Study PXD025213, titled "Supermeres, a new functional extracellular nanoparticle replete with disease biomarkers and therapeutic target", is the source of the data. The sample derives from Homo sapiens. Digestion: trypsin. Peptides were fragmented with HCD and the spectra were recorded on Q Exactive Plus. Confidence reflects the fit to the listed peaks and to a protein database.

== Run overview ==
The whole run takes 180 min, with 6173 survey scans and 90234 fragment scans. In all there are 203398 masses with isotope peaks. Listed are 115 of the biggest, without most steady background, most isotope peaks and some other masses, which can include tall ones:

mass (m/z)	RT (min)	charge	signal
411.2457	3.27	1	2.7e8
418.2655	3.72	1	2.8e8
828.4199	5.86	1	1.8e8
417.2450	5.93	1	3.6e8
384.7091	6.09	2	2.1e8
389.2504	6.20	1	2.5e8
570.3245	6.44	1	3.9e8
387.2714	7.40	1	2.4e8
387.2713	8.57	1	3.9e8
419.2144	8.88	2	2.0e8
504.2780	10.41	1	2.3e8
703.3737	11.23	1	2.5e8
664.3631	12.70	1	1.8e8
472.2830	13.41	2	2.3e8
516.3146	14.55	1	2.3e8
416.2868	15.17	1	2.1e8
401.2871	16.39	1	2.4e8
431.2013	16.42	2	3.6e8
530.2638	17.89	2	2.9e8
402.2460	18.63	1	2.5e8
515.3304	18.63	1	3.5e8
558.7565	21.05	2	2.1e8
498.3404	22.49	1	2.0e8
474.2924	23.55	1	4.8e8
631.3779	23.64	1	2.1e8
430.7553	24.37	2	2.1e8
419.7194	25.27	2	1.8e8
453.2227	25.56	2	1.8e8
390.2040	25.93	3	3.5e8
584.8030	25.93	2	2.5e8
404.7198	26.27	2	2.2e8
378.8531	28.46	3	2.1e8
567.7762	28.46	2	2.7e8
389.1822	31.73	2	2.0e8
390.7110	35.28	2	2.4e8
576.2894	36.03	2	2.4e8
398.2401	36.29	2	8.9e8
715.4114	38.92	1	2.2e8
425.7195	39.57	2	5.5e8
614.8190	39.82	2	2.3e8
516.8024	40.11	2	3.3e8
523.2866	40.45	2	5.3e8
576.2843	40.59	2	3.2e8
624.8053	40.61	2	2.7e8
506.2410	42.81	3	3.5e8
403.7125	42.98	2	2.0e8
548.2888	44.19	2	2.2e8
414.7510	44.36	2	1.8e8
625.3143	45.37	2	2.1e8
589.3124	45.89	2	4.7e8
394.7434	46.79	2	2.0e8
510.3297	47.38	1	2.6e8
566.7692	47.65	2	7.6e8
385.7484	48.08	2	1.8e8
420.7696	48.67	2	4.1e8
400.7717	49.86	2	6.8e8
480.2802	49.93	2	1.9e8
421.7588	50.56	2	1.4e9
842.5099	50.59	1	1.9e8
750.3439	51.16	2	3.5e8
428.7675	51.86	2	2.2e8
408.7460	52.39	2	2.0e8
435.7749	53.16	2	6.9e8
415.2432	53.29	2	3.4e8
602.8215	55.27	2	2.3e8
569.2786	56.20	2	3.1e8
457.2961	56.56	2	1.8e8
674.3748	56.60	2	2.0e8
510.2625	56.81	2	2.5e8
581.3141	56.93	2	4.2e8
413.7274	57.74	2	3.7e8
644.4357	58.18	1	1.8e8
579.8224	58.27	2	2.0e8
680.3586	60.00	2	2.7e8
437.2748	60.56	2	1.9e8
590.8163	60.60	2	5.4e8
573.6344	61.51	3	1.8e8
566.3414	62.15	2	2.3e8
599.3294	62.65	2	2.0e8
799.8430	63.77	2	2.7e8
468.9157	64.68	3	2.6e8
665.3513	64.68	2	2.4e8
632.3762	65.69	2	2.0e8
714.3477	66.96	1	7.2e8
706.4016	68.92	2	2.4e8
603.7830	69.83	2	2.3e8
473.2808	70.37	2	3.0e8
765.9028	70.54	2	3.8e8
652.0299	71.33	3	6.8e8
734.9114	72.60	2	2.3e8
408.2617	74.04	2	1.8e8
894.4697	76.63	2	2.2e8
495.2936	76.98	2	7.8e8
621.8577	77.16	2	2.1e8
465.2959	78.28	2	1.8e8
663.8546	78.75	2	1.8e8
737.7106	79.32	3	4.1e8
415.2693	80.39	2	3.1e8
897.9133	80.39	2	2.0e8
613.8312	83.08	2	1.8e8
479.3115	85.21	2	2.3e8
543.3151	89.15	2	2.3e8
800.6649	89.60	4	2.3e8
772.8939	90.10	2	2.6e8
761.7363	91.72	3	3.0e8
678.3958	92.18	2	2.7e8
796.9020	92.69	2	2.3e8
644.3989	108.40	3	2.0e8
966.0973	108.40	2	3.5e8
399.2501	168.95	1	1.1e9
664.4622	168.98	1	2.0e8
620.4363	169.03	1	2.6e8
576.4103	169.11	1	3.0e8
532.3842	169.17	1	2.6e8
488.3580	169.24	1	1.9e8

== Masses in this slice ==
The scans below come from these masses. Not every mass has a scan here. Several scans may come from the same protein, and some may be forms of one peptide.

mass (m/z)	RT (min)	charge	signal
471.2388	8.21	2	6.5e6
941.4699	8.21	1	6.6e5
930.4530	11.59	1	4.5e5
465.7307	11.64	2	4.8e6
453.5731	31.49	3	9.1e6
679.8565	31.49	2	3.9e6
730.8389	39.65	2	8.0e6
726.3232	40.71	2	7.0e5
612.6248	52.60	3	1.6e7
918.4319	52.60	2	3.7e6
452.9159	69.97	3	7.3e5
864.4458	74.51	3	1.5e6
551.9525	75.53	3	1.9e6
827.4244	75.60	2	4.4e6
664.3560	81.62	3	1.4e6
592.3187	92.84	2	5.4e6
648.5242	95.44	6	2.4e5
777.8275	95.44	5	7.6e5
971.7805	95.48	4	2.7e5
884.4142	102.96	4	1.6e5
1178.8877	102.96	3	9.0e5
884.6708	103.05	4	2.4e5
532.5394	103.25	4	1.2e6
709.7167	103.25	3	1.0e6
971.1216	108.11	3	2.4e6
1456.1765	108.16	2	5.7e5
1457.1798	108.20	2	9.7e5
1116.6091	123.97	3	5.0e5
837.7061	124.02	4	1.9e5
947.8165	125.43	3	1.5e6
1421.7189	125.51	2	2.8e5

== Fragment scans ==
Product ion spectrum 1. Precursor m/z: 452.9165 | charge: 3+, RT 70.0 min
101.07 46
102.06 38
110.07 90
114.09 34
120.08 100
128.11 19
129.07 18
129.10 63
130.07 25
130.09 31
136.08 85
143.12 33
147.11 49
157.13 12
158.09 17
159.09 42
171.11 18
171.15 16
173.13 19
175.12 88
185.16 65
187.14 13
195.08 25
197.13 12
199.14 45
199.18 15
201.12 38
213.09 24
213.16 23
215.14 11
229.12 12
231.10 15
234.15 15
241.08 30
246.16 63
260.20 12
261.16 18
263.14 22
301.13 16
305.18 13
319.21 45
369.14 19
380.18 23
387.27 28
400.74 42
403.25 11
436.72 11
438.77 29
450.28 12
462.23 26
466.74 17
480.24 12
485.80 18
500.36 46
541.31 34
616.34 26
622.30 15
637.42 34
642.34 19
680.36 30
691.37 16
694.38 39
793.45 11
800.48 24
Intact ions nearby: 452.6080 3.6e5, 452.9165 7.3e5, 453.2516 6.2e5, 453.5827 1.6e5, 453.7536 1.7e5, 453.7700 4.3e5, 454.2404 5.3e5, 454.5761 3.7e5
Ranked matches:
* EEQAVYHLLVR [almost certain, 99%]
Peak identities: 101.07 immonium Q, 102.06 a1, 110.07 immonium H, 136.08 immonium Y, 158.09 y1-NH3, 175.12 y1, 231.10 a2, 241.08 b2-H2O, 319.21 y5++, 369.14 b3-H2O, 387.27 y3, 400.74 y6++, 450.28 y7++, 485.80 y8++, 500.36 y4, 541.31 y9-NH3++, 637.42 y5, 800.48 y6

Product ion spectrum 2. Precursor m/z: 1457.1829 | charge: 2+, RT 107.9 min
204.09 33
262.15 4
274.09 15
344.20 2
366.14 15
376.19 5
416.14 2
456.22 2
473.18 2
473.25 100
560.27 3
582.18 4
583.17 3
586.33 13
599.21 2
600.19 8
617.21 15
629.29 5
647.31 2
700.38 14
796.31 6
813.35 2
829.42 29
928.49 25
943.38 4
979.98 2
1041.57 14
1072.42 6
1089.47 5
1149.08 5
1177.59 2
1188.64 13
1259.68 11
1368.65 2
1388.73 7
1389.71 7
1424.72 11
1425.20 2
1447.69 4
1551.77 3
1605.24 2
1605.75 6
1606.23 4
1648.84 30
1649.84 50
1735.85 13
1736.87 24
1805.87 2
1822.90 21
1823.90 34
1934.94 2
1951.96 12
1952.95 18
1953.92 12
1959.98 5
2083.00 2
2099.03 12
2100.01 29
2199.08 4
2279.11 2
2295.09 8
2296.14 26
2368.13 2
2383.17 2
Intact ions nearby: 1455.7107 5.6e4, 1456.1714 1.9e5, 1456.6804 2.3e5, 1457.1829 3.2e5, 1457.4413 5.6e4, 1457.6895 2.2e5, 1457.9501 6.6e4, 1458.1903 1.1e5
Ranked matches:
* DANDNSPVFESSPYEAFIVENLPGGSR via the M+2 peak [almost certain, 99%]
Peak identities: 262.15 y2, 344.20 int PVF, 376.19 y4, 416.14 b4, 456.22 y5-NH3, 473.25 y5, 560.27 int PVFES, 586.33 y6, 599.21 b6-H2O, 600.19 b6-NH3, 617.21 b6, 700.38 y7, 796.31 b8-NH3, 813.35 b8, 829.42 y8, 928.49 y9, 943.38 b9-NH3, 1041.57 y10, 1072.42 b10-NH3, 1089.47 b10, 1188.64 y11, 1259.68 y12, 1388.73 y13, 1551.77 y14, 1648.84 y15, 1649.84 y15 M+1, 1735.85 y16, 1736.87 y16 M+1, 1805.87 y17-NH3, 1822.90 y17, 1823.90 y17 M+1, 1934.94 y18-NH3, 1951.96 y18, 1952.95 y18 M+1, 2099.03 y19, 2100.01 y19 M+1, 2295.09 y21

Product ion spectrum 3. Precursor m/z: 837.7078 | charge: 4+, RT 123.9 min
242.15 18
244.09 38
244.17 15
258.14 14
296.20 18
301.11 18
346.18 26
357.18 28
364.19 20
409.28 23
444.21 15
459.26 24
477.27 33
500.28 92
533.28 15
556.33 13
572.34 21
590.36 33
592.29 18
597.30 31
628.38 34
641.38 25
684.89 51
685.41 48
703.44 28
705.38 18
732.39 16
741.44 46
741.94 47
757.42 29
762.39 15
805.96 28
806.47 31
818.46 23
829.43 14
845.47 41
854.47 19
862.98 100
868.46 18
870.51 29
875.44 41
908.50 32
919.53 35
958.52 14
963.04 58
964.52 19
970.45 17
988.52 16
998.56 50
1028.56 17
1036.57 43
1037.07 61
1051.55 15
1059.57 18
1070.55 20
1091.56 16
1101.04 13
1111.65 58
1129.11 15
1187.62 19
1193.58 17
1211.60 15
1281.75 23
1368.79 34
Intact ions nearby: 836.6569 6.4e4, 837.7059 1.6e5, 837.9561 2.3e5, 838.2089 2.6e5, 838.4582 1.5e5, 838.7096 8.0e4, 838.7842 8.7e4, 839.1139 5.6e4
Ranked matches:
* ILYSLIDSADGQFSINELSGIIQLEKPLDR [highly likely, 90%]
Peak identities: 242.15 int IQ, 244.09 int NE, 258.14 int EK, 301.11 int DGQ, 346.18 int LYS-H2O, 357.18 int INE, 364.19 int LYS, 444.21 int SINE, 459.26 b4-H2O, 477.27 b4, 500.28 y4, 556.33 y9++, 572.34 b5-H2O, 590.36 b5, 628.38 y5, 641.38 y11++, 684.89 y12++, 703.44 b6, 741.44 y13++, 741.94 y13++ M+1, 757.42 y6, 805.96 y14++, 806.47 y14++ M+1, 818.46 b7, 854.47 y15-NH3++, 862.98 y15++, 870.51 y7, 919.53 y16++, 958.52 b9-H2O, 963.04 y17++, 998.56 y8, 1036.57 y18++, 1037.07 y18++ M+1, 1091.56 b10, 1111.65 y9, 1129.11 y20++, 1281.75 y11, 1368.79 y12

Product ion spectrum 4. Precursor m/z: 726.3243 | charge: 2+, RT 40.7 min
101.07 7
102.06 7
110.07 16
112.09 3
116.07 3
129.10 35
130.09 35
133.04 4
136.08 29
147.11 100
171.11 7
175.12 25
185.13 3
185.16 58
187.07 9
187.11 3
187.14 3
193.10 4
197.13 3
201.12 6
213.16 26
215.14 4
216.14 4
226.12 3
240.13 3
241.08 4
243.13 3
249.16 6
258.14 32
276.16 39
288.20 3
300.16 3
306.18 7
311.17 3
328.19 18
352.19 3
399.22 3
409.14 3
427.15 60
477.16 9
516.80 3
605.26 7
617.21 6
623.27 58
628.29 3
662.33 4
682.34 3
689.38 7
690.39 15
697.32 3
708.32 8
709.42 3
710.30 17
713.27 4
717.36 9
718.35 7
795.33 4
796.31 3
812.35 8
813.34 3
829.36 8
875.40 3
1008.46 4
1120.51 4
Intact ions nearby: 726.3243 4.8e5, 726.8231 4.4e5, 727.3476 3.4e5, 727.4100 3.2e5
Ranked matches:
* VLDANDNSPVC[+47.9847]EK [about even, 60%]
Peak identities: 102.06 immonium E, 129.10 y1-H2O, 130.09 y1-NH3, 147.11 y1, 185.16 a2, 187.07 int DA, 197.13 int PV, 213.16 b2, 258.14 y2-H2O, 276.16 y2, 300.16 int LDA, 328.19 b3, 399.22 b4, 409.14 y3-H2O, 427.15 y3, 477.16 int PVC[+47.9847]E, 605.26 y5-H2O, 623.27 y5, 628.29 b6, 710.30 y6, 829.36 b8, 1008.46 b10-NH3

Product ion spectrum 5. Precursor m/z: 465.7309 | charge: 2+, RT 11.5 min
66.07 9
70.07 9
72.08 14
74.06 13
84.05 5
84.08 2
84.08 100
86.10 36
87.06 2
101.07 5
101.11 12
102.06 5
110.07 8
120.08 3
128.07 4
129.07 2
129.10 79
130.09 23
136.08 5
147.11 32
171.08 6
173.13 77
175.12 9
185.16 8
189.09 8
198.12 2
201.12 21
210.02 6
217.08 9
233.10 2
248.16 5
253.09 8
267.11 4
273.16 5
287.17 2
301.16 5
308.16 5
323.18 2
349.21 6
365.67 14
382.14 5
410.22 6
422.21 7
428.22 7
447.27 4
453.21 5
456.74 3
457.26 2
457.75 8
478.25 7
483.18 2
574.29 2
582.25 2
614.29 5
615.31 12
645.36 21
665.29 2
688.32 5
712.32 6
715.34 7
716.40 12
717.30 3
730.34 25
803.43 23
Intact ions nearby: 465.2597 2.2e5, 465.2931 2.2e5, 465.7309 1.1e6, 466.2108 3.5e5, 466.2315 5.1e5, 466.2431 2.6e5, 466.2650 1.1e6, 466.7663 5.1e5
Ranked matches:
* SLDHETTK [almost certain, 99%]
Peak identities: 74.06 immonium T, 84.05 immonium E-H2O, 84.08 immonium K-NH3, 86.10 immonium L/I, 101.11 immonium K, 102.06 immonium E, 110.07 immonium H, 129.10 y1-H2O, 130.09 y1-NH3, 147.11 y1, 173.13 a2, 201.12 b2, 248.16 y2, 308.16 y5++, 349.21 y3, 365.67 y6++, 382.14 int DHE, 422.21 y7++, 453.21 b4, 478.25 y4, 483.18 int DHET, 582.25 b5, 615.31 y5, 665.29 b6-H2O, 730.34 y6
Likely interfering peptide: KSAPSTGGVK (2+, m/z 466.26): 287.17 b3, 645.36 y7, 716.40 y8, 803.43 y9

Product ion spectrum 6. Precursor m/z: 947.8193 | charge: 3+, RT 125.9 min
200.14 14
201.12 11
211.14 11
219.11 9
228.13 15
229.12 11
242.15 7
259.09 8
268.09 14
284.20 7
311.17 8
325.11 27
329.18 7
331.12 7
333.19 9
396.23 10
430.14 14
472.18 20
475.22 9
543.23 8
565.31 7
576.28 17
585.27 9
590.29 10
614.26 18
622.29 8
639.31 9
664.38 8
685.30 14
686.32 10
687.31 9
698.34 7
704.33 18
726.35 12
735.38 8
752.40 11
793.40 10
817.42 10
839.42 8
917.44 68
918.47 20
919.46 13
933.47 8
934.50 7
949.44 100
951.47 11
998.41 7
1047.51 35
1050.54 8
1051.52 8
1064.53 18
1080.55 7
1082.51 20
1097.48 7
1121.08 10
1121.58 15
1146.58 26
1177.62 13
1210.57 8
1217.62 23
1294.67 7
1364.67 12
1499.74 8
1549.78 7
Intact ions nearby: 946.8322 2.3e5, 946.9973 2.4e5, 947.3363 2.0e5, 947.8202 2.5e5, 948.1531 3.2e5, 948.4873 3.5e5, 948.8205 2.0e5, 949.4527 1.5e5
Ranked matches:
* QVTYFITGGDPLGQFAVETIQNEWK [highly likely, 90%]
Peak identities: 200.14 a2, 228.13 b2, 311.17 b3-H2O, 329.18 b3, 331.12 int TGGD, 333.19 y2, 396.23 int PLGQ, 475.22 b4-NH3, 576.28 y4, 622.29 b5-NH3, 639.31 b5, 686.32 y5-H2O, 687.31 y5-NH3, 704.33 y5, 735.38 b6-NH3, 752.40 b6, 817.42 y6, 918.47 y7, 1047.51 y8, 1082.51 b10, 1146.58 y9, 1217.62 y10, 1549.78 y13

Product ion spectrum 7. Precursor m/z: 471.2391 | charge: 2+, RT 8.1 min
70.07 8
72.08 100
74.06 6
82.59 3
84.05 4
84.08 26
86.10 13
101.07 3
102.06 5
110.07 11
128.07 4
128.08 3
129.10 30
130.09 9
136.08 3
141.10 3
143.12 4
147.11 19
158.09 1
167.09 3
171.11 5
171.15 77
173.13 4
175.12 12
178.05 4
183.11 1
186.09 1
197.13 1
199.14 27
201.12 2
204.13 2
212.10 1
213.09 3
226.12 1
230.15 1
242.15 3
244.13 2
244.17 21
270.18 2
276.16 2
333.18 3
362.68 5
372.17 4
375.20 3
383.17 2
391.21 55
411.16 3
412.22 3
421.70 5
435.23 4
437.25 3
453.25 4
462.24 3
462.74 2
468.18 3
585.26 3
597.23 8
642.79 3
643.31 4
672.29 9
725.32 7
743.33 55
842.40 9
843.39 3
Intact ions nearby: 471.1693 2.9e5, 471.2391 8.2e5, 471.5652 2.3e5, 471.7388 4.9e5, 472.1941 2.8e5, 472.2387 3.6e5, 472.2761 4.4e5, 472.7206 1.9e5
Ranked matches:
* VVASDHGEK [almost certain, 99%]
Peak identities: 72.08 immonium V, 84.05 immonium E-H2O, 84.08 immonium K-NH3, 102.06 immonium E, 110.07 immonium H, 129.10 y1-H2O, 130.09 y1-NH3, 143.12 int VA-CO, 147.11 y1, 171.11 int VA, 171.15 a2, 199.14 b2, 270.18 b3, 276.16 y2, 333.18 y3, 372.17 y7++, 411.16 int ASDH, 421.70 y8++, 585.26 y5, 672.29 y6, 725.32 y7-H2O, 743.33 y7, 842.40 y8

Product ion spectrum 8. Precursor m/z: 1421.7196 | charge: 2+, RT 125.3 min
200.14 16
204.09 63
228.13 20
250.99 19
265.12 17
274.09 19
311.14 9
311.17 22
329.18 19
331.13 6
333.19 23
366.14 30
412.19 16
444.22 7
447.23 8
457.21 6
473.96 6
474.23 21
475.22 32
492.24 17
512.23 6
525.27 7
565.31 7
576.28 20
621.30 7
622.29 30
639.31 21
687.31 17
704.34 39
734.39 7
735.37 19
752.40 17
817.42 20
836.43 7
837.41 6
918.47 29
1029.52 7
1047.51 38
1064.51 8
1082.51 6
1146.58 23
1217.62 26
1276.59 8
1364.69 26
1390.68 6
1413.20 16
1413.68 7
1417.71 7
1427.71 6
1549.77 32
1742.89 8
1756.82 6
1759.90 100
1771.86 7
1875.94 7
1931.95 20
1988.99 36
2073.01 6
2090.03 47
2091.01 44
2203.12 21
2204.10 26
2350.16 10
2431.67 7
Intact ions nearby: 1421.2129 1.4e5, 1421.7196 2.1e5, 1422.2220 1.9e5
Ranked matches:
* QVTYFITGGDPLGQFAVETIQNEWK via the M+1 peak [almost certain, 99%]
Peak identities: 200.14 a2, 228.13 b2, 265.12 int TY, 311.14 int YF, 311.17 b3-H2O, 329.18 b3, 331.13 int TGGD, 333.19 y2, 412.19 int TYF, 444.22 y3-H2O, 447.23 int FAVE, 474.23 b4-H2O, 475.22 b4-NH3, 492.24 b4, 525.27 int TYFI, 576.28 y4, 621.30 b5-H2O, 622.29 b5-NH3, 639.31 b5, 687.31 y5-NH3, 704.34 y5, 734.39 b6-H2O, 735.37 b6-NH3, 752.40 b6, 817.42 y6, 836.43 b7-NH3, 918.47 y7, 1029.52 y8-H2O, 1047.51 y8, 1064.51 b10-H2O, 1082.51 b10, 1146.58 y9, 1217.62 y10, 1364.69 y11, 1549.77 y13, 1742.89 y15-NH3, 1759.90 y15, 1931.95 y17, 1988.99 y18, 2073.01 y19-NH3, 2090.03 y19, 2203.12 y20, 2350.16 y21

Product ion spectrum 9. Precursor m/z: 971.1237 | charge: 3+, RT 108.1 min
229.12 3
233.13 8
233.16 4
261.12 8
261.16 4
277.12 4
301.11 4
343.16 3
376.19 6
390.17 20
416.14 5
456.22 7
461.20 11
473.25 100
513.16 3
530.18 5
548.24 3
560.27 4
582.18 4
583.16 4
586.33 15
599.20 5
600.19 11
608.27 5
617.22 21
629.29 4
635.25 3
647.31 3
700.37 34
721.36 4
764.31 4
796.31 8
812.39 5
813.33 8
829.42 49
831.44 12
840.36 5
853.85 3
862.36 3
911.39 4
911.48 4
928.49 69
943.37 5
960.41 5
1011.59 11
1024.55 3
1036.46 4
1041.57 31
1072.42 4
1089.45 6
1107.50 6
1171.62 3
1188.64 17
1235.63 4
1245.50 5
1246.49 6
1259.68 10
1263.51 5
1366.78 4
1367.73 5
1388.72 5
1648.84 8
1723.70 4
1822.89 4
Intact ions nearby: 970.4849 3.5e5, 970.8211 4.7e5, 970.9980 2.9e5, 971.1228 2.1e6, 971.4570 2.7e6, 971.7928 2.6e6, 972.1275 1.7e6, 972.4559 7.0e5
Ranked matches:
* DANDNSPVFESSPYEAFIVENLPGGSR [almost certain, 99%]
Peak identities: 229.12 int VE, 233.13 int PY-CO, 233.16 int FI-CO, 261.12 int PY, 261.16 int FI, 277.12 int FE, 301.11 b3, 343.16 int VEN, 376.19 y4, 390.17 int PYE, 416.14 b4, 456.22 y5-NH3, 461.20 int PYEA, 473.25 y5, 513.16 b5-NH3, 530.18 b5, 560.27 int PVFES, 586.33 y6, 599.20 b6-H2O, 600.19 b6-NH3, 608.27 int PYEAF, 617.22 b6, 647.31 int PVFESS, 700.37 y7, 721.36 int PYEAFI, 796.31 b8-NH3, 812.39 y8-NH3, 813.33 b8, 829.42 y8, 928.49 y9, 943.37 b9-NH3, 960.41 b9, 1024.55 y10-NH3, 1041.57 y10, 1072.42 b10-NH3, 1089.45 b10, 1171.62 y11-NH3, 1188.64 y11, 1245.50 b12-H2O, 1246.49 b12-NH3, 1259.68 y12, 1263.51 b12, 1388.72 y13, 1648.84 y15, 1723.70 b16, 1822.89 y17

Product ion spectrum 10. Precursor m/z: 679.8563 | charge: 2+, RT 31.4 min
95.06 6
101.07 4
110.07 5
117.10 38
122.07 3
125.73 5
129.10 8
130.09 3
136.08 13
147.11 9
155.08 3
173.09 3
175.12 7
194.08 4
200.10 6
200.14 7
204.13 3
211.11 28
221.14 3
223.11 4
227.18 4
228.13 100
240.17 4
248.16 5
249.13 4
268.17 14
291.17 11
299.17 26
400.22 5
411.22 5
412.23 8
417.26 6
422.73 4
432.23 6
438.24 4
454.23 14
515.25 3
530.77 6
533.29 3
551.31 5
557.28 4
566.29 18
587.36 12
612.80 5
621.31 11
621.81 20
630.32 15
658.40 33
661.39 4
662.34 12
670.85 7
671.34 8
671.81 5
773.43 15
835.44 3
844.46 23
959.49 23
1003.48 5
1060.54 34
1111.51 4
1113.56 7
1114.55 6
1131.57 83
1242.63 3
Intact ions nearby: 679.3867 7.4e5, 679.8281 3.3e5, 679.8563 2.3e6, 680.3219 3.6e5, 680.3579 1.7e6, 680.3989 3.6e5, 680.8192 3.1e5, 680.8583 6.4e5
Ranked matches:
* VQATDADAGLNRK [almost certain, 99%]
Peak identities: 101.07 immonium Q, 129.10 y1-H2O, 130.09 y1-NH3, 147.11 y1, 155.08 int AT-H2O, 173.09 int AT, 200.10 int QA, 200.14 a2, 211.11 b2-NH3, 228.13 b2, 299.17 b3, 400.22 b4, 417.26 y3, 422.73 y8++, 515.25 b5, 530.77 y10++, 566.29 y11++, 587.36 y5, 621.31 y12-H2O++, 621.81 y12-NH3++, 630.32 y12++, 658.40 y6, 670.85 precursor-H2O++, 671.34 precursor-NH3++, 773.43 y7, 844.46 y8, 959.49 y9, 1060.54 y10, 1113.56 y11-H2O, 1114.55 y11-NH3, 1131.57 y11

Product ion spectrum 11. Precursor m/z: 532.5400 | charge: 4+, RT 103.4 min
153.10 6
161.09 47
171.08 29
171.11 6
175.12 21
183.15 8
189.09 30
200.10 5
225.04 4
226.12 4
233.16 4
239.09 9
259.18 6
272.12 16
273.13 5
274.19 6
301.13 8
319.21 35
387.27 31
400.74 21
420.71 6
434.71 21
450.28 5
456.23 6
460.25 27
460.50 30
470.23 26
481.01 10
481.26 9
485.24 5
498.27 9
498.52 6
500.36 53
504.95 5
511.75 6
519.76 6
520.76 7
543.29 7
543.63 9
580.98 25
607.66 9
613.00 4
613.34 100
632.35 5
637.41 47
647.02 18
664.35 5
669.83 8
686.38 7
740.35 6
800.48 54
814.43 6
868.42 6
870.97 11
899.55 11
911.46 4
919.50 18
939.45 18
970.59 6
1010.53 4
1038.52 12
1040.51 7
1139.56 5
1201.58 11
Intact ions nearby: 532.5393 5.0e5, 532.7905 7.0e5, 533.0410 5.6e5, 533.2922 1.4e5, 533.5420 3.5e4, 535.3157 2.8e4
Compared with scan 1, this peptide measures about 770.40 Da heavier. The peaks in common include that scan's y1, y3, y4, y5, y5++, y6, y6++ and y7++.
Ranked matches:
* TSTPLDREEQAVYHLLVR [almost certain, 99%]
Peak identities: 161.09 a2, 171.08 b2-H2O, 171.11 int AV, 175.12 y1, 189.09 b2, 200.10 int QA, 272.12 b3-H2O, 273.13 int YH-CO, 274.19 y2, 301.13 int YH, 319.21 y5++, 387.27 y3, 400.74 y6++, 450.28 y7++, 460.25 y15++++, 460.50 y15++++ M+1, 500.36 y4, 504.95 y12+++, 543.29 y13+++, 543.63 y13+++ M+1, 580.98 y14+++, 613.34 y15+++, 637.41 y5, 647.02 y16+++, 740.35 int PLDREE, 800.48 y6, 814.43 y13++, 870.97 y14++, 899.55 y7, 919.50 y15++, 970.59 y8

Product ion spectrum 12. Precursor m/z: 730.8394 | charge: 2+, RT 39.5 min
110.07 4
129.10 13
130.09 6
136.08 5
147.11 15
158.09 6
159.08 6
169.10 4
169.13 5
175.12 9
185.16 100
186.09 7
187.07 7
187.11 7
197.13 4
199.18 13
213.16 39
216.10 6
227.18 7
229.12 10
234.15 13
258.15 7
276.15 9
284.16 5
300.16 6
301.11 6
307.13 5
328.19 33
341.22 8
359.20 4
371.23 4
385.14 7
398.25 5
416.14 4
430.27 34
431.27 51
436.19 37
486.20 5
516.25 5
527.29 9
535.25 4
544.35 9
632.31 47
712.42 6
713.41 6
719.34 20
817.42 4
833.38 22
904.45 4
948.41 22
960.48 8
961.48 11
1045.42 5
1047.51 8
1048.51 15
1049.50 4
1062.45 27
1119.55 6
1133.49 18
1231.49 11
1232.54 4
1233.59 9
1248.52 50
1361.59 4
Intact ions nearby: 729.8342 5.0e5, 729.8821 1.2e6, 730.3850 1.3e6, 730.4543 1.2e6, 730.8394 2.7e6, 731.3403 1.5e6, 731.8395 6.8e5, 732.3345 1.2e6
Ranked matches:
* VLDANDNSPVC[+57.0215]EK [almost certain, 99%]
Peak identities: 129.10 y1-H2O, 130.09 y1-NH3, 147.11 y1, 158.09 int AN-CO, 159.08 int DA-CO, 169.13 int PV-CO, 185.16 a2, 186.09 int AN, 187.07 int DA, 197.13 int PV, 213.16 b2, 229.12 int LD, 258.15 y2-H2O, 276.15 y2, 284.16 int SPV, 300.16 int LDA, 301.11 int DAN, 328.19 b3, 416.14 int DAND, 436.19 y3, 486.20 int PVC[+57.0215]E, 535.25 y4, 632.31 y5, 719.34 y6, 833.38 y7, 948.41 y8, 1045.42 y9-NH3, 1062.45 y9, 1133.49 y10, 1231.49 y11-NH3, 1248.52 y11, 1361.59 y12

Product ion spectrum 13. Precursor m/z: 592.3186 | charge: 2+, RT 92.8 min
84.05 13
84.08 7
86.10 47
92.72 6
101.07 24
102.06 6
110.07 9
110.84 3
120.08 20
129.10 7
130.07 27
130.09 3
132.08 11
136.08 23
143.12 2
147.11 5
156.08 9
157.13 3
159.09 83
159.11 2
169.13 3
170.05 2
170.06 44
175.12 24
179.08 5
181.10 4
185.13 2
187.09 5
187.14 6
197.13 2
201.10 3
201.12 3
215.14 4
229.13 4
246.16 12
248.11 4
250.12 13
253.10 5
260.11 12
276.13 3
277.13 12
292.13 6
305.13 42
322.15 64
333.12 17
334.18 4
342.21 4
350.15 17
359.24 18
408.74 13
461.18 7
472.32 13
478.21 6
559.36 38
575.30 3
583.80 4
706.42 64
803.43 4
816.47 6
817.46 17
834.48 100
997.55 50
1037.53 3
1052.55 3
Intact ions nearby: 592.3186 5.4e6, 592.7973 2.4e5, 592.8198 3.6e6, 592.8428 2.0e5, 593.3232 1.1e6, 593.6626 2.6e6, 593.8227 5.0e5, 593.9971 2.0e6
Ranked matches:
* WYQFSILAR [almost certain, 99%]
Peak identities: 84.05 immonium Q-NH3, 86.10 immonium L/I, 101.07 immonium Q, 120.08 immonium F, 136.08 immonium Y, 157.13 int LA-CO, 159.09 immonium W, 175.12 y1, 185.13 int LA, 201.12 int SI, 229.13 y2-NH3, 246.16 y2, 276.13 int QF, 292.13 int YQ, 322.15 a2, 342.21 y3-NH3, 350.15 b2, 359.24 y3, 408.74 y7-H2O++, 461.18 b3-NH3, 472.32 y4, 478.21 b3, 559.36 y5, 583.80 precursor-NH3++, 706.42 y6, 816.47 y7-H2O, 817.46 y7-NH3, 834.48 y7, 997.55 y8

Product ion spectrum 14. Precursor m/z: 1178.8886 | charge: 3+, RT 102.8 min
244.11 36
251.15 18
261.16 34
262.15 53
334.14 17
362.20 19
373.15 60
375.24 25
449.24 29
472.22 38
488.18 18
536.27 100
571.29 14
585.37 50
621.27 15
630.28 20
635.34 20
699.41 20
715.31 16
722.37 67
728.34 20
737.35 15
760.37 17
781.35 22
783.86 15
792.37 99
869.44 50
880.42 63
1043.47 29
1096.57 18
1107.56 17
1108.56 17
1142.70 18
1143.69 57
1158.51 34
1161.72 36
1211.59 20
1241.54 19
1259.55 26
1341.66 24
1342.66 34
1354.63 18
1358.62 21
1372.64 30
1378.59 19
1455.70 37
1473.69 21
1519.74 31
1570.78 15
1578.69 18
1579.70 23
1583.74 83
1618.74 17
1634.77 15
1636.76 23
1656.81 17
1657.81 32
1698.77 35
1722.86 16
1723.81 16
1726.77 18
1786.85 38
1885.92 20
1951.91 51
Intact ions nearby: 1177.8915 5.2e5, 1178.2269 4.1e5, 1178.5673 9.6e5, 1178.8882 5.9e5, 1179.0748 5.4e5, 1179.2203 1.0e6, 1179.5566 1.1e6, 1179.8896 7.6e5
Ranked matches:
* IHATDQDVYDTLTYSLDPQM[+15.9949]DNLFSVSSTGGK [almost certain, 99%]
Peak identities: 251.15 b2, 261.16 y3, 362.20 y4, 373.15 int PQM[+15.9949], 449.24 y5, 488.18 int DPQM[+15.9949], 536.27 y6, 621.27 b11-H2O++, 630.28 b11++, 635.34 y7, 715.31 int PQM[+15.9949]DNL, 722.37 y8, 728.34 b13-H2O++, 737.35 b13++, 760.37 y15-CH4SO++, 781.35 b7, 783.86 y15-NH3++, 792.37 y15++, 869.44 y9, 880.42 b8, 1043.47 b9, 1096.57 y11, 1158.51 b10, 1211.59 y12, 1241.54 b11-H2O, 1259.55 b11, 1354.63 b12-H2O, 1358.62 y13, 1372.64 b12, 1473.69 b13, 1519.74 y15-CH4SO, 1578.69 b28-NH3++, 1583.74 y15, 1618.74 b14-H2O, 1634.77 y16-CH4SO, 1636.76 b14, 1698.77 y16, 1951.91 b17

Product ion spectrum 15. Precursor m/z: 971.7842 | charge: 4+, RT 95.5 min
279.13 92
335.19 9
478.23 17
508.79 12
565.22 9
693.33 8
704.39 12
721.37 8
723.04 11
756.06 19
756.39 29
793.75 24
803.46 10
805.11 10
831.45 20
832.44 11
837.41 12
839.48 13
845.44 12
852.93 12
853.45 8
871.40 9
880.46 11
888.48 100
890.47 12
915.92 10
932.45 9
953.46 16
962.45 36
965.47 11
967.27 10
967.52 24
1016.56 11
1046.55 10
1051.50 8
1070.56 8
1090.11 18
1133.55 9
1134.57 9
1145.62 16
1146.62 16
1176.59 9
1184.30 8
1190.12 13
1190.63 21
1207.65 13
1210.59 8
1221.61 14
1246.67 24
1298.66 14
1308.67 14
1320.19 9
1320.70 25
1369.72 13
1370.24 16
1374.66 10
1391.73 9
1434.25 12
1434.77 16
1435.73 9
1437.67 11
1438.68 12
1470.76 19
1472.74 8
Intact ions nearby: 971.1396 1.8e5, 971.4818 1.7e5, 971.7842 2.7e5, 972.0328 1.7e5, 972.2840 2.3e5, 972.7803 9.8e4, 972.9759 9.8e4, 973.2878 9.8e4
Ranked matches:
* RNDIQIVSLQSSEPHPHLDVLLFVEKPGSAQISTK via the M+1 peak [highly likely, 90%]
Peak identities: 335.19 y3, 508.79 y10++, 723.04 b19+++, 756.06 b20+++, 756.39 b20+++ M+1, 793.75 b21+++, 805.11 y22+++, 831.45 b22+++, 839.48 b7, 852.93 b15++, 888.48 y9, 967.27 precursor-NH3++++, 967.52 precursor-NH3++++ M+1, 1016.56 y10, 1090.11 y20++, 1145.62 y11, 1146.62 y11 M+1, 1190.12 b21++, 1190.63 b21++ M+1, 1246.67 b22++, 1320.19 b23++, 1320.70 b23++ M+1, 1369.72 b24++, 1434.25 b25++, 1470.76 b13

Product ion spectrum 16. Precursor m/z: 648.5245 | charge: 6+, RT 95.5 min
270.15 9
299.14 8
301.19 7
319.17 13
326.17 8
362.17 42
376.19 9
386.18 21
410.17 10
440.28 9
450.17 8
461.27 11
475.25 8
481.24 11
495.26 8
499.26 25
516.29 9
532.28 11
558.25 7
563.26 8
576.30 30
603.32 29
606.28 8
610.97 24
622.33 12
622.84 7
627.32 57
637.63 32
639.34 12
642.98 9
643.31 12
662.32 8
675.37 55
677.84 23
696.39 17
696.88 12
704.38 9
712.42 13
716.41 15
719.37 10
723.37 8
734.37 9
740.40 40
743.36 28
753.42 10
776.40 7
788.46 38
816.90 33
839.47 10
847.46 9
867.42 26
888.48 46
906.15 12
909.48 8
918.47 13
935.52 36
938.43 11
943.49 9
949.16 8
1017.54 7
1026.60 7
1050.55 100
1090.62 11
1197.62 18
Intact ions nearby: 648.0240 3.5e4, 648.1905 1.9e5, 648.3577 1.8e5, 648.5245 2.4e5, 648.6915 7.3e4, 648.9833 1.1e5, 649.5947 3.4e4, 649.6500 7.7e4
Ranked matches:
* RNDIQIVSLQSSEPHPHLDVLLFVEKPGSAQISTK via the M+3 peak [highly likely, 85%]
Peak identities: 376.19 int FVE, 386.18 b3, 499.26 b4, 622.84 y12++, 627.32 b5, 696.39 y13++, 723.37 b6-NH3, 740.40 b6, 839.47 b7, 888.48 y9, 906.15 y25+++, 909.48 b8-NH3, 1017.54 b18-H2O++, 1050.55 b28+++

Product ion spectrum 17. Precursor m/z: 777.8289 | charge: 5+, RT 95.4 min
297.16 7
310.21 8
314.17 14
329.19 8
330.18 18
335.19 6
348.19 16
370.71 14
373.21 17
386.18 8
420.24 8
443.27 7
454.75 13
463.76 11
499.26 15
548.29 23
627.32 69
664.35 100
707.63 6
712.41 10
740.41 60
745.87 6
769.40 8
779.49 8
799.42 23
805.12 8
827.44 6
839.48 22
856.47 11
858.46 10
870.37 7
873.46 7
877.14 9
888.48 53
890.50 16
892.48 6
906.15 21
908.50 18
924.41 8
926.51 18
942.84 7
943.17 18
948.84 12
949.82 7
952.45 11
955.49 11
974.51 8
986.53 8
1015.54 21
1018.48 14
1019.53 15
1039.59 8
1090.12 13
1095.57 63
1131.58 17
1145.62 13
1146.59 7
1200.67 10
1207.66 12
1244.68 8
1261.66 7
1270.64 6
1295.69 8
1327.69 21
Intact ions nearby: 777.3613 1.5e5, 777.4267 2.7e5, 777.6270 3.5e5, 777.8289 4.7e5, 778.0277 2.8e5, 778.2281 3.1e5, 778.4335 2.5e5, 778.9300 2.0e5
Ranked matches:
* RNDIQIVSLQSSEPHPHLDVLLFVEKPGSAQISTK via the M+2 peak [highly likely, 90%]
Peak identities: 314.17 b5++, 335.19 y3, 370.71 b6++, 386.18 b3, 420.24 b7++, 454.75 b8-H2O++, 463.76 b8++, 499.26 b4, 627.32 b5, 712.41 a6, 740.41 b6, 805.12 y22+++, 839.48 b7, 877.14 y24+++, 888.48 y9, 906.15 y25+++, 908.50 b8-H2O, 926.51 b8, 948.84 y26+++, 986.53 y27+++, 1015.54 y28+++, 1039.59 b9, 1090.12 y20++, 1145.62 y11, 1244.68 y12

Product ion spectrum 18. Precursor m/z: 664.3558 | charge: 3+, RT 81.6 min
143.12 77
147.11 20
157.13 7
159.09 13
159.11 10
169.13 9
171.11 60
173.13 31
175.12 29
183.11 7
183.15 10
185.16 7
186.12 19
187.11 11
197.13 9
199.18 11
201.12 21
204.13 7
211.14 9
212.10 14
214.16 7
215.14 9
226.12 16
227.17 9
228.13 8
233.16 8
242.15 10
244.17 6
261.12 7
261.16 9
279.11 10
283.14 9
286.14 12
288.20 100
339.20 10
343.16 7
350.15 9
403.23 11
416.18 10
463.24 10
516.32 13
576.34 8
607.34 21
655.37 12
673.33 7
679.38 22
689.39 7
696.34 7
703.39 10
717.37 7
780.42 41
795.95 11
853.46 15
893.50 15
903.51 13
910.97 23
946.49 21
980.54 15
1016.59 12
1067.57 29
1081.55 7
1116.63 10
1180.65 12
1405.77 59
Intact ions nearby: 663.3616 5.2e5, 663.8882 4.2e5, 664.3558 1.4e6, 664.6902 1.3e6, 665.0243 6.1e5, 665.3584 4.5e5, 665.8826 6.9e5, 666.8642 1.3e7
Ranked matches:
* VADN[+0.9840]GKPQLSSLTYIDIR [almost certain, 99%]
Peak identities: 143.12 a2, 171.11 b2, 173.13 int LS-CO, 175.12 y1, 183.11 int LS-H2O, 186.12 int GK, 197.13 int LT-H2O, 201.12 int LS, 214.16 int QL-CO, 215.14 int LT, 226.12 int PQ, 242.15 int QL, 286.14 b3, 288.20 y2, 339.20 int PQL, 403.23 y3, 416.18 int DN[+0.9840]GK, 516.32 y4, 679.38 y5, 703.39 y12++, 780.42 y6, 795.95 y14++, 853.46 y15++, 893.50 y7, 910.97 y16++, 946.49 y17++, 980.54 y8, 1067.57 y9, 1180.65 y10, 1405.77 y12

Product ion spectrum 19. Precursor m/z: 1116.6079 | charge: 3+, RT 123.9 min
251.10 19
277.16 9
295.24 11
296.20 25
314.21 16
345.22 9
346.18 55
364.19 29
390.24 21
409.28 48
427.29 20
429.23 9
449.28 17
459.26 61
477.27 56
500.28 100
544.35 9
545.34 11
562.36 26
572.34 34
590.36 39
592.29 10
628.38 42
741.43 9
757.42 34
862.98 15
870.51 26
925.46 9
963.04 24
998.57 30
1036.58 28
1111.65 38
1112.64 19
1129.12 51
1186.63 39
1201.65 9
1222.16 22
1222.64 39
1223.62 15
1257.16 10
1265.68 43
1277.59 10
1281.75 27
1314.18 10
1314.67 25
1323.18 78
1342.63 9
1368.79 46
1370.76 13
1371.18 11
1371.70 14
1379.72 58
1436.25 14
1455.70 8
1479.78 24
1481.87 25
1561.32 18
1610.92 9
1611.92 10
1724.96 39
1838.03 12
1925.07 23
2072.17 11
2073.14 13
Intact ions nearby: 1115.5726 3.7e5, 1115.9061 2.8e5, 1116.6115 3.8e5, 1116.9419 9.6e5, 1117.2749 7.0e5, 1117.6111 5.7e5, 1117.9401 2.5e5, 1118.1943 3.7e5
The same neutral mass as scan 3, in a different charge state and at about the same time. Shared peaks include that scan's y9, y11, y12, y13++, y15++, y17++, y18++ and y20++.
Ranked matches:
* ILYSLIDSADGQFSINELSGIIQLEKPLDR [almost certain, 99%]
Peak identities: 251.10 int YS, 277.16 int LY, 296.20 int SLI-H2O, 314.21 int SLI, 346.18 int LYS-H2O, 364.19 int LYS, 390.24 b3, 429.23 int SLID, 449.28 a4, 459.26 b4-H2O, 477.27 b4, 500.28 y4, 562.36 a5, 572.34 b5-H2O, 590.36 b5, 628.38 y5, 741.43 y13++, 757.42 y6, 862.98 y15++, 870.51 y7, 963.04 y17++, 998.57 y8, 1036.58 y18++, 1111.65 y9, 1129.12 y20++, 1186.63 y21++, 1222.16 y22++, 1257.16 y23-NH3++, 1265.68 y23++, 1281.75 y11, 1314.18 y24-H2O++, 1314.67 y24-NH3++, 1323.18 y24++, 1368.79 y12, 1379.72 y25++, 1436.25 y26++, 1479.78 y27++, 1481.87 y13, 1561.32 y28++, 1610.92 y14, 1611.92 y14 M+1, 1724.96 y15, 1838.03 y16, 1925.07 y17, 2072.17 y18

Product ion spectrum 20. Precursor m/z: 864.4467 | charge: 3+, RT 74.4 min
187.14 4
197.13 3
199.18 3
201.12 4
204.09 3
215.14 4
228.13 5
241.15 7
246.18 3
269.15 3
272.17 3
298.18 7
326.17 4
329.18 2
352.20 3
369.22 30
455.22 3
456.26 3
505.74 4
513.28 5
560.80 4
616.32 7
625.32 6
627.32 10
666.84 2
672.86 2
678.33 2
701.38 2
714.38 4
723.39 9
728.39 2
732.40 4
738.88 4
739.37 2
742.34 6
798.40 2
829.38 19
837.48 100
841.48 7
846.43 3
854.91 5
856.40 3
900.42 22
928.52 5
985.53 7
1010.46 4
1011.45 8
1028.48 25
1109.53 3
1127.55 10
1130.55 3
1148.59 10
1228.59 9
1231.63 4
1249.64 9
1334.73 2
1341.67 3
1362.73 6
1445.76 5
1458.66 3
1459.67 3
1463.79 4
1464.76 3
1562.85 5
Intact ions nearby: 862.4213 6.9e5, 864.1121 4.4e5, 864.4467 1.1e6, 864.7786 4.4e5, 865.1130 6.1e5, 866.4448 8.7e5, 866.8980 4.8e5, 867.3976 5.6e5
Ranked matches:
* LLDRETISGYTLTVQASDNGSPPR via the M+1 peak [almost certain, 99%]
Peak identities: 187.14 int TI-CO, 197.13 int TI-H2O, 199.18 a2, 201.12 int IS, 215.14 int TI, 228.13 int VQ, 272.17 y2, 329.18 int TVQ, 352.20 y3-NH3, 369.22 y3, 456.26 y4, 505.74 y10-H2O++, 513.28 y5, 616.32 b11-H2O++, 625.32 b11++, 627.32 y6, 672.86 b12-H2O++, 723.39 b13-H2O++, 728.39 b6, 732.40 b13++, 742.34 y7, 829.38 y8, 841.48 b7, 900.42 y9, 928.52 b8, 985.53 b9, 1010.46 y10-H2O, 1011.45 y10-NH3, 1028.48 y10, 1109.53 y11-H2O, 1127.55 y11, 1148.59 b10, 1228.59 y12, 1231.63 b11-H2O, 1249.64 b11, 1334.73 a12, 1341.67 y13, 1362.73 b12, 1445.76 b13-H2O, 1562.85 b14

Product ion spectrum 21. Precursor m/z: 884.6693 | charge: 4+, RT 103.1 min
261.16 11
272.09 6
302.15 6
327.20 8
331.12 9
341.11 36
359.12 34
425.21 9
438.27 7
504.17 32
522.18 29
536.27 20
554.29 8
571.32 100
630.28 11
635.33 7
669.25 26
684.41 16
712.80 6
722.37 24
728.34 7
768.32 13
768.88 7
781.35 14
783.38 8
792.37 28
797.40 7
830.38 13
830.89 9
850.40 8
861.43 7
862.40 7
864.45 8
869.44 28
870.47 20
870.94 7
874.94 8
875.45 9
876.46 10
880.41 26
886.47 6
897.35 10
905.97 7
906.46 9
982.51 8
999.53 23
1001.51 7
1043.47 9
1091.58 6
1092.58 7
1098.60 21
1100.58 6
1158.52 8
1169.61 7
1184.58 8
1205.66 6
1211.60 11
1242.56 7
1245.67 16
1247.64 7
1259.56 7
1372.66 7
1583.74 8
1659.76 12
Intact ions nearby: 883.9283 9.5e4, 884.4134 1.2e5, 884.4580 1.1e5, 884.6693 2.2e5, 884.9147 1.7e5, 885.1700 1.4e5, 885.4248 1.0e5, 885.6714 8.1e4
Ranked matches:
* IHATDQDVYDTLTYSLDPQM[+15.9949]DNLFSVSSTGGK via the M+1 peak [highly likely, 90%]
Peak identities: 261.16 y3, 359.12 int DQD, 536.27 y6, 630.28 b11++, 635.33 y7, 722.37 y8, 728.34 b13-H2O++, 781.35 b7, 783.38 y15-H2O++, 792.37 y15++, 862.40 b15++, 869.44 y9, 880.41 b8, 982.51 y10, 1043.47 b9, 1158.52 b10, 1211.60 y12, 1259.56 b11, 1372.66 b12, 1583.74 y15

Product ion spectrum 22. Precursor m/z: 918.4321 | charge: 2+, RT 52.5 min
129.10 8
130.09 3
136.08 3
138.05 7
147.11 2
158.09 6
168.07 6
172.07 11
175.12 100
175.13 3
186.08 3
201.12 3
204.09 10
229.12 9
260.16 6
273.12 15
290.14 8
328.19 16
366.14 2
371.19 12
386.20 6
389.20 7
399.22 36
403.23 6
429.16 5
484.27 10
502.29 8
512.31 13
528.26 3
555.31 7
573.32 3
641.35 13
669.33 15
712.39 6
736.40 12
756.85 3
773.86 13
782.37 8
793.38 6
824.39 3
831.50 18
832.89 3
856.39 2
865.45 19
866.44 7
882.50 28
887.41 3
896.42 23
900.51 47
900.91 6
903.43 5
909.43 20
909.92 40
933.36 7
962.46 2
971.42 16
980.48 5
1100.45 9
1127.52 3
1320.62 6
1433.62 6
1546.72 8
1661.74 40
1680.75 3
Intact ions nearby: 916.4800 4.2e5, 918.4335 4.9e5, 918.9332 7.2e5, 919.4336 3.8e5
Ranked matches:
* GNTPESNRDESFVIDR [almost certain, 99%]
Peak identities: 158.09 y1-NH3, 172.07 b2, 175.12 y1, 201.12 int ID-CO, 229.12 int ID, 273.12 b3, 290.14 y2, 328.19 int VID, 386.20 y3-NH3, 403.23 y3, 502.29 y4, 669.33 y11++, 736.40 y6, 773.86 b14++, 782.37 y13++, 824.39 y14-NH3++, 832.89 y14++, 856.39 b8, 865.45 y7, 909.43 precursor-H2O++, 909.92 precursor-NH3++, 962.46 y8-H2O, 971.42 b9, 980.48 y8, 1100.45 b10, 1320.62 y11-NH3, 1433.62 b13, 1546.72 b14, 1661.74 b15

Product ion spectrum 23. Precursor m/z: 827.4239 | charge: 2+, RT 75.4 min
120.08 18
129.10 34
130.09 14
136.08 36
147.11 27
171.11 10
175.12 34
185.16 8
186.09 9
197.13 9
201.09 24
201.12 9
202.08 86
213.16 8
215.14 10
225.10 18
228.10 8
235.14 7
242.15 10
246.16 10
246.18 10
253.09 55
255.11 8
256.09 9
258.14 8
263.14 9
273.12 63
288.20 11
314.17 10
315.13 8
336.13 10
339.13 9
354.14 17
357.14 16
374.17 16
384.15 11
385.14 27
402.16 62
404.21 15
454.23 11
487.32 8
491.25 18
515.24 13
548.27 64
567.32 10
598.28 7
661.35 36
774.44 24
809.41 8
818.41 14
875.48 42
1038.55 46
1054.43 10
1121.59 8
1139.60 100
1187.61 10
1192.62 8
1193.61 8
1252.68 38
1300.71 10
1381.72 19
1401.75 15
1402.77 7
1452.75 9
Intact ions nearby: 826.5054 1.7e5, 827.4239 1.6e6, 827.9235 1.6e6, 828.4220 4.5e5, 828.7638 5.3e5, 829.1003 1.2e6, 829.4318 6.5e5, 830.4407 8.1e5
Ranked matches:
* SNAEITYTLLGSGAEK [almost certain, 99%]
Peak identities: 129.10 y1-H2O, 130.09 y1-NH3, 136.08 immonium Y, 147.11 y1, 171.11 int LG, 186.09 int NA, 197.13 int IT-H2O, 201.09 int AE, 202.08 b2, 215.14 int IT, 255.11 b3-H2O, 256.09 b3-NH3, 258.14 y2-H2O, 273.12 b3, 314.17 int AEI, 315.13 int NAE, 374.17 a4, 384.15 b4-H2O, 385.14 b4-NH3, 402.16 b4, 404.21 y4, 491.25 y5, 515.24 b5, 548.27 y6, 598.28 b6-H2O, 661.35 y7, 774.44 y8, 818.41 precursor-H2O++, 875.48 y9, 1038.55 y10, 1121.59 y11-H2O, 1139.60 y11, 1252.68 y12, 1381.72 y13, 1452.75 y14

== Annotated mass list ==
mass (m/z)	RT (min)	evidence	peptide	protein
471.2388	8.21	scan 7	VVASDHGEK	FAT1
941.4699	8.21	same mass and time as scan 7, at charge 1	VVASDHGEK	FAT1
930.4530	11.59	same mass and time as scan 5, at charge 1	SLDHETTK	FAT1
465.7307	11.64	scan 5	SLDHETTK	FAT1
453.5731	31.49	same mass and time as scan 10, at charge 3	VQATDADAGLNRK	FAT1
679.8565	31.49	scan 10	VQATDADAGLNRK	FAT1
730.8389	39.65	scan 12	VLDANDNSPVC[+57.0215]EK	FAT1
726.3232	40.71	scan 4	VLDANDNSPVC[+47.9847]EK (uncertain)	FAT1, if the peptide is right
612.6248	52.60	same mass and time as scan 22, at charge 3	GNTPESNRDESFVIDR	FAT1
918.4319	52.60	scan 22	GNTPESNRDESFVIDR	FAT1
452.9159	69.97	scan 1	EEQAVYHLLVR	FAT1
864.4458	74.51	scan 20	LLDRETISGYTLTVQASDNGSPPR via the M+1 peak	FAT1
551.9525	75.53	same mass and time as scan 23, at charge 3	SNAEITYTLLGSGAEK	FAT1
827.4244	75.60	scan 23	SNAEITYTLLGSGAEK	FAT1
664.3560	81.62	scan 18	VADN[+0.9840]GKPQLSSLTYIDIR	FAT1
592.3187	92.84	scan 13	WYQFSILAR	FAT1
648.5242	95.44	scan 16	RNDIQIVSLQSSEPHPHLDVLLFVEKPGSAQISTK via the M+3 peak	FAT1
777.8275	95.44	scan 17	RNDIQIVSLQSSEPHPHLDVLLFVEKPGSAQISTK via the M+2 peak	FAT1
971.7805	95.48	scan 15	RNDIQIVSLQSSEPHPHLDVLLFVEKPGSAQISTK via the M+1 peak	FAT1
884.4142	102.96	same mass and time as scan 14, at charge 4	IHATDQDVYDTLTYSLDPQM[+15.9949]DNLFSVSSTGGK	FAT1
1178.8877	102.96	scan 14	IHATDQDVYDTLTYSLDPQM[+15.9949]DNLFSVSSTGGK	FAT1
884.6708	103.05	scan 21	IHATDQDVYDTLTYSLDPQM[+15.9949]DNLFSVSSTGGK via the M+1 peak	FAT1
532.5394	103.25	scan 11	TSTPLDREEQAVYHLLVR	FAT1
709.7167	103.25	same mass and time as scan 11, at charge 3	TSTPLDREEQAVYHLLVR	FAT1
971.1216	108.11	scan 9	DANDNSPVFESSPYEAFIVENLPGGSR	FAT1
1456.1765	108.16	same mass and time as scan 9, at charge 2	DANDNSPVFESSPYEAFIVENLPGGSR	FAT1
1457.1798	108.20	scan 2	DANDNSPVFESSPYEAFIVENLPGGSR via the M+2 peak	FAT1
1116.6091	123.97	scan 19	ILYSLIDSADGQFSINELSGIIQLEKPLDR	FAT1
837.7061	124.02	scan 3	ILYSLIDSADGQFSINELSGIIQLEKPLDR	FAT1
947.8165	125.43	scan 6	QVTYFITGGDPLGQFAVETIQNEWK	FAT1
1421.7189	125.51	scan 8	QVTYFITGGDPLGQFAVETIQNEWK via the M+1 peak	FAT1

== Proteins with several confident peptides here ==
- Scans 1, 2, 3, 5, 6, 7, 8, 9, 10, 11, 12, 13, 14, 15, 16, 17, 18, 19, 20, 21, 22 and 23: 16 peptides of Protocadherin Fat 1 (FAT1, Q14517). These scans cover residues 2740-2755, 2765-2781, 2801-2827, 2887-2895, 2953-2977, 3013-3025, 3054-3069, 3081-3098, 3147-3189, 3397-3420, 3517-3534, 3567-3598 and 3675-3709 of its 4588 residues. Scan 4 may belong here too.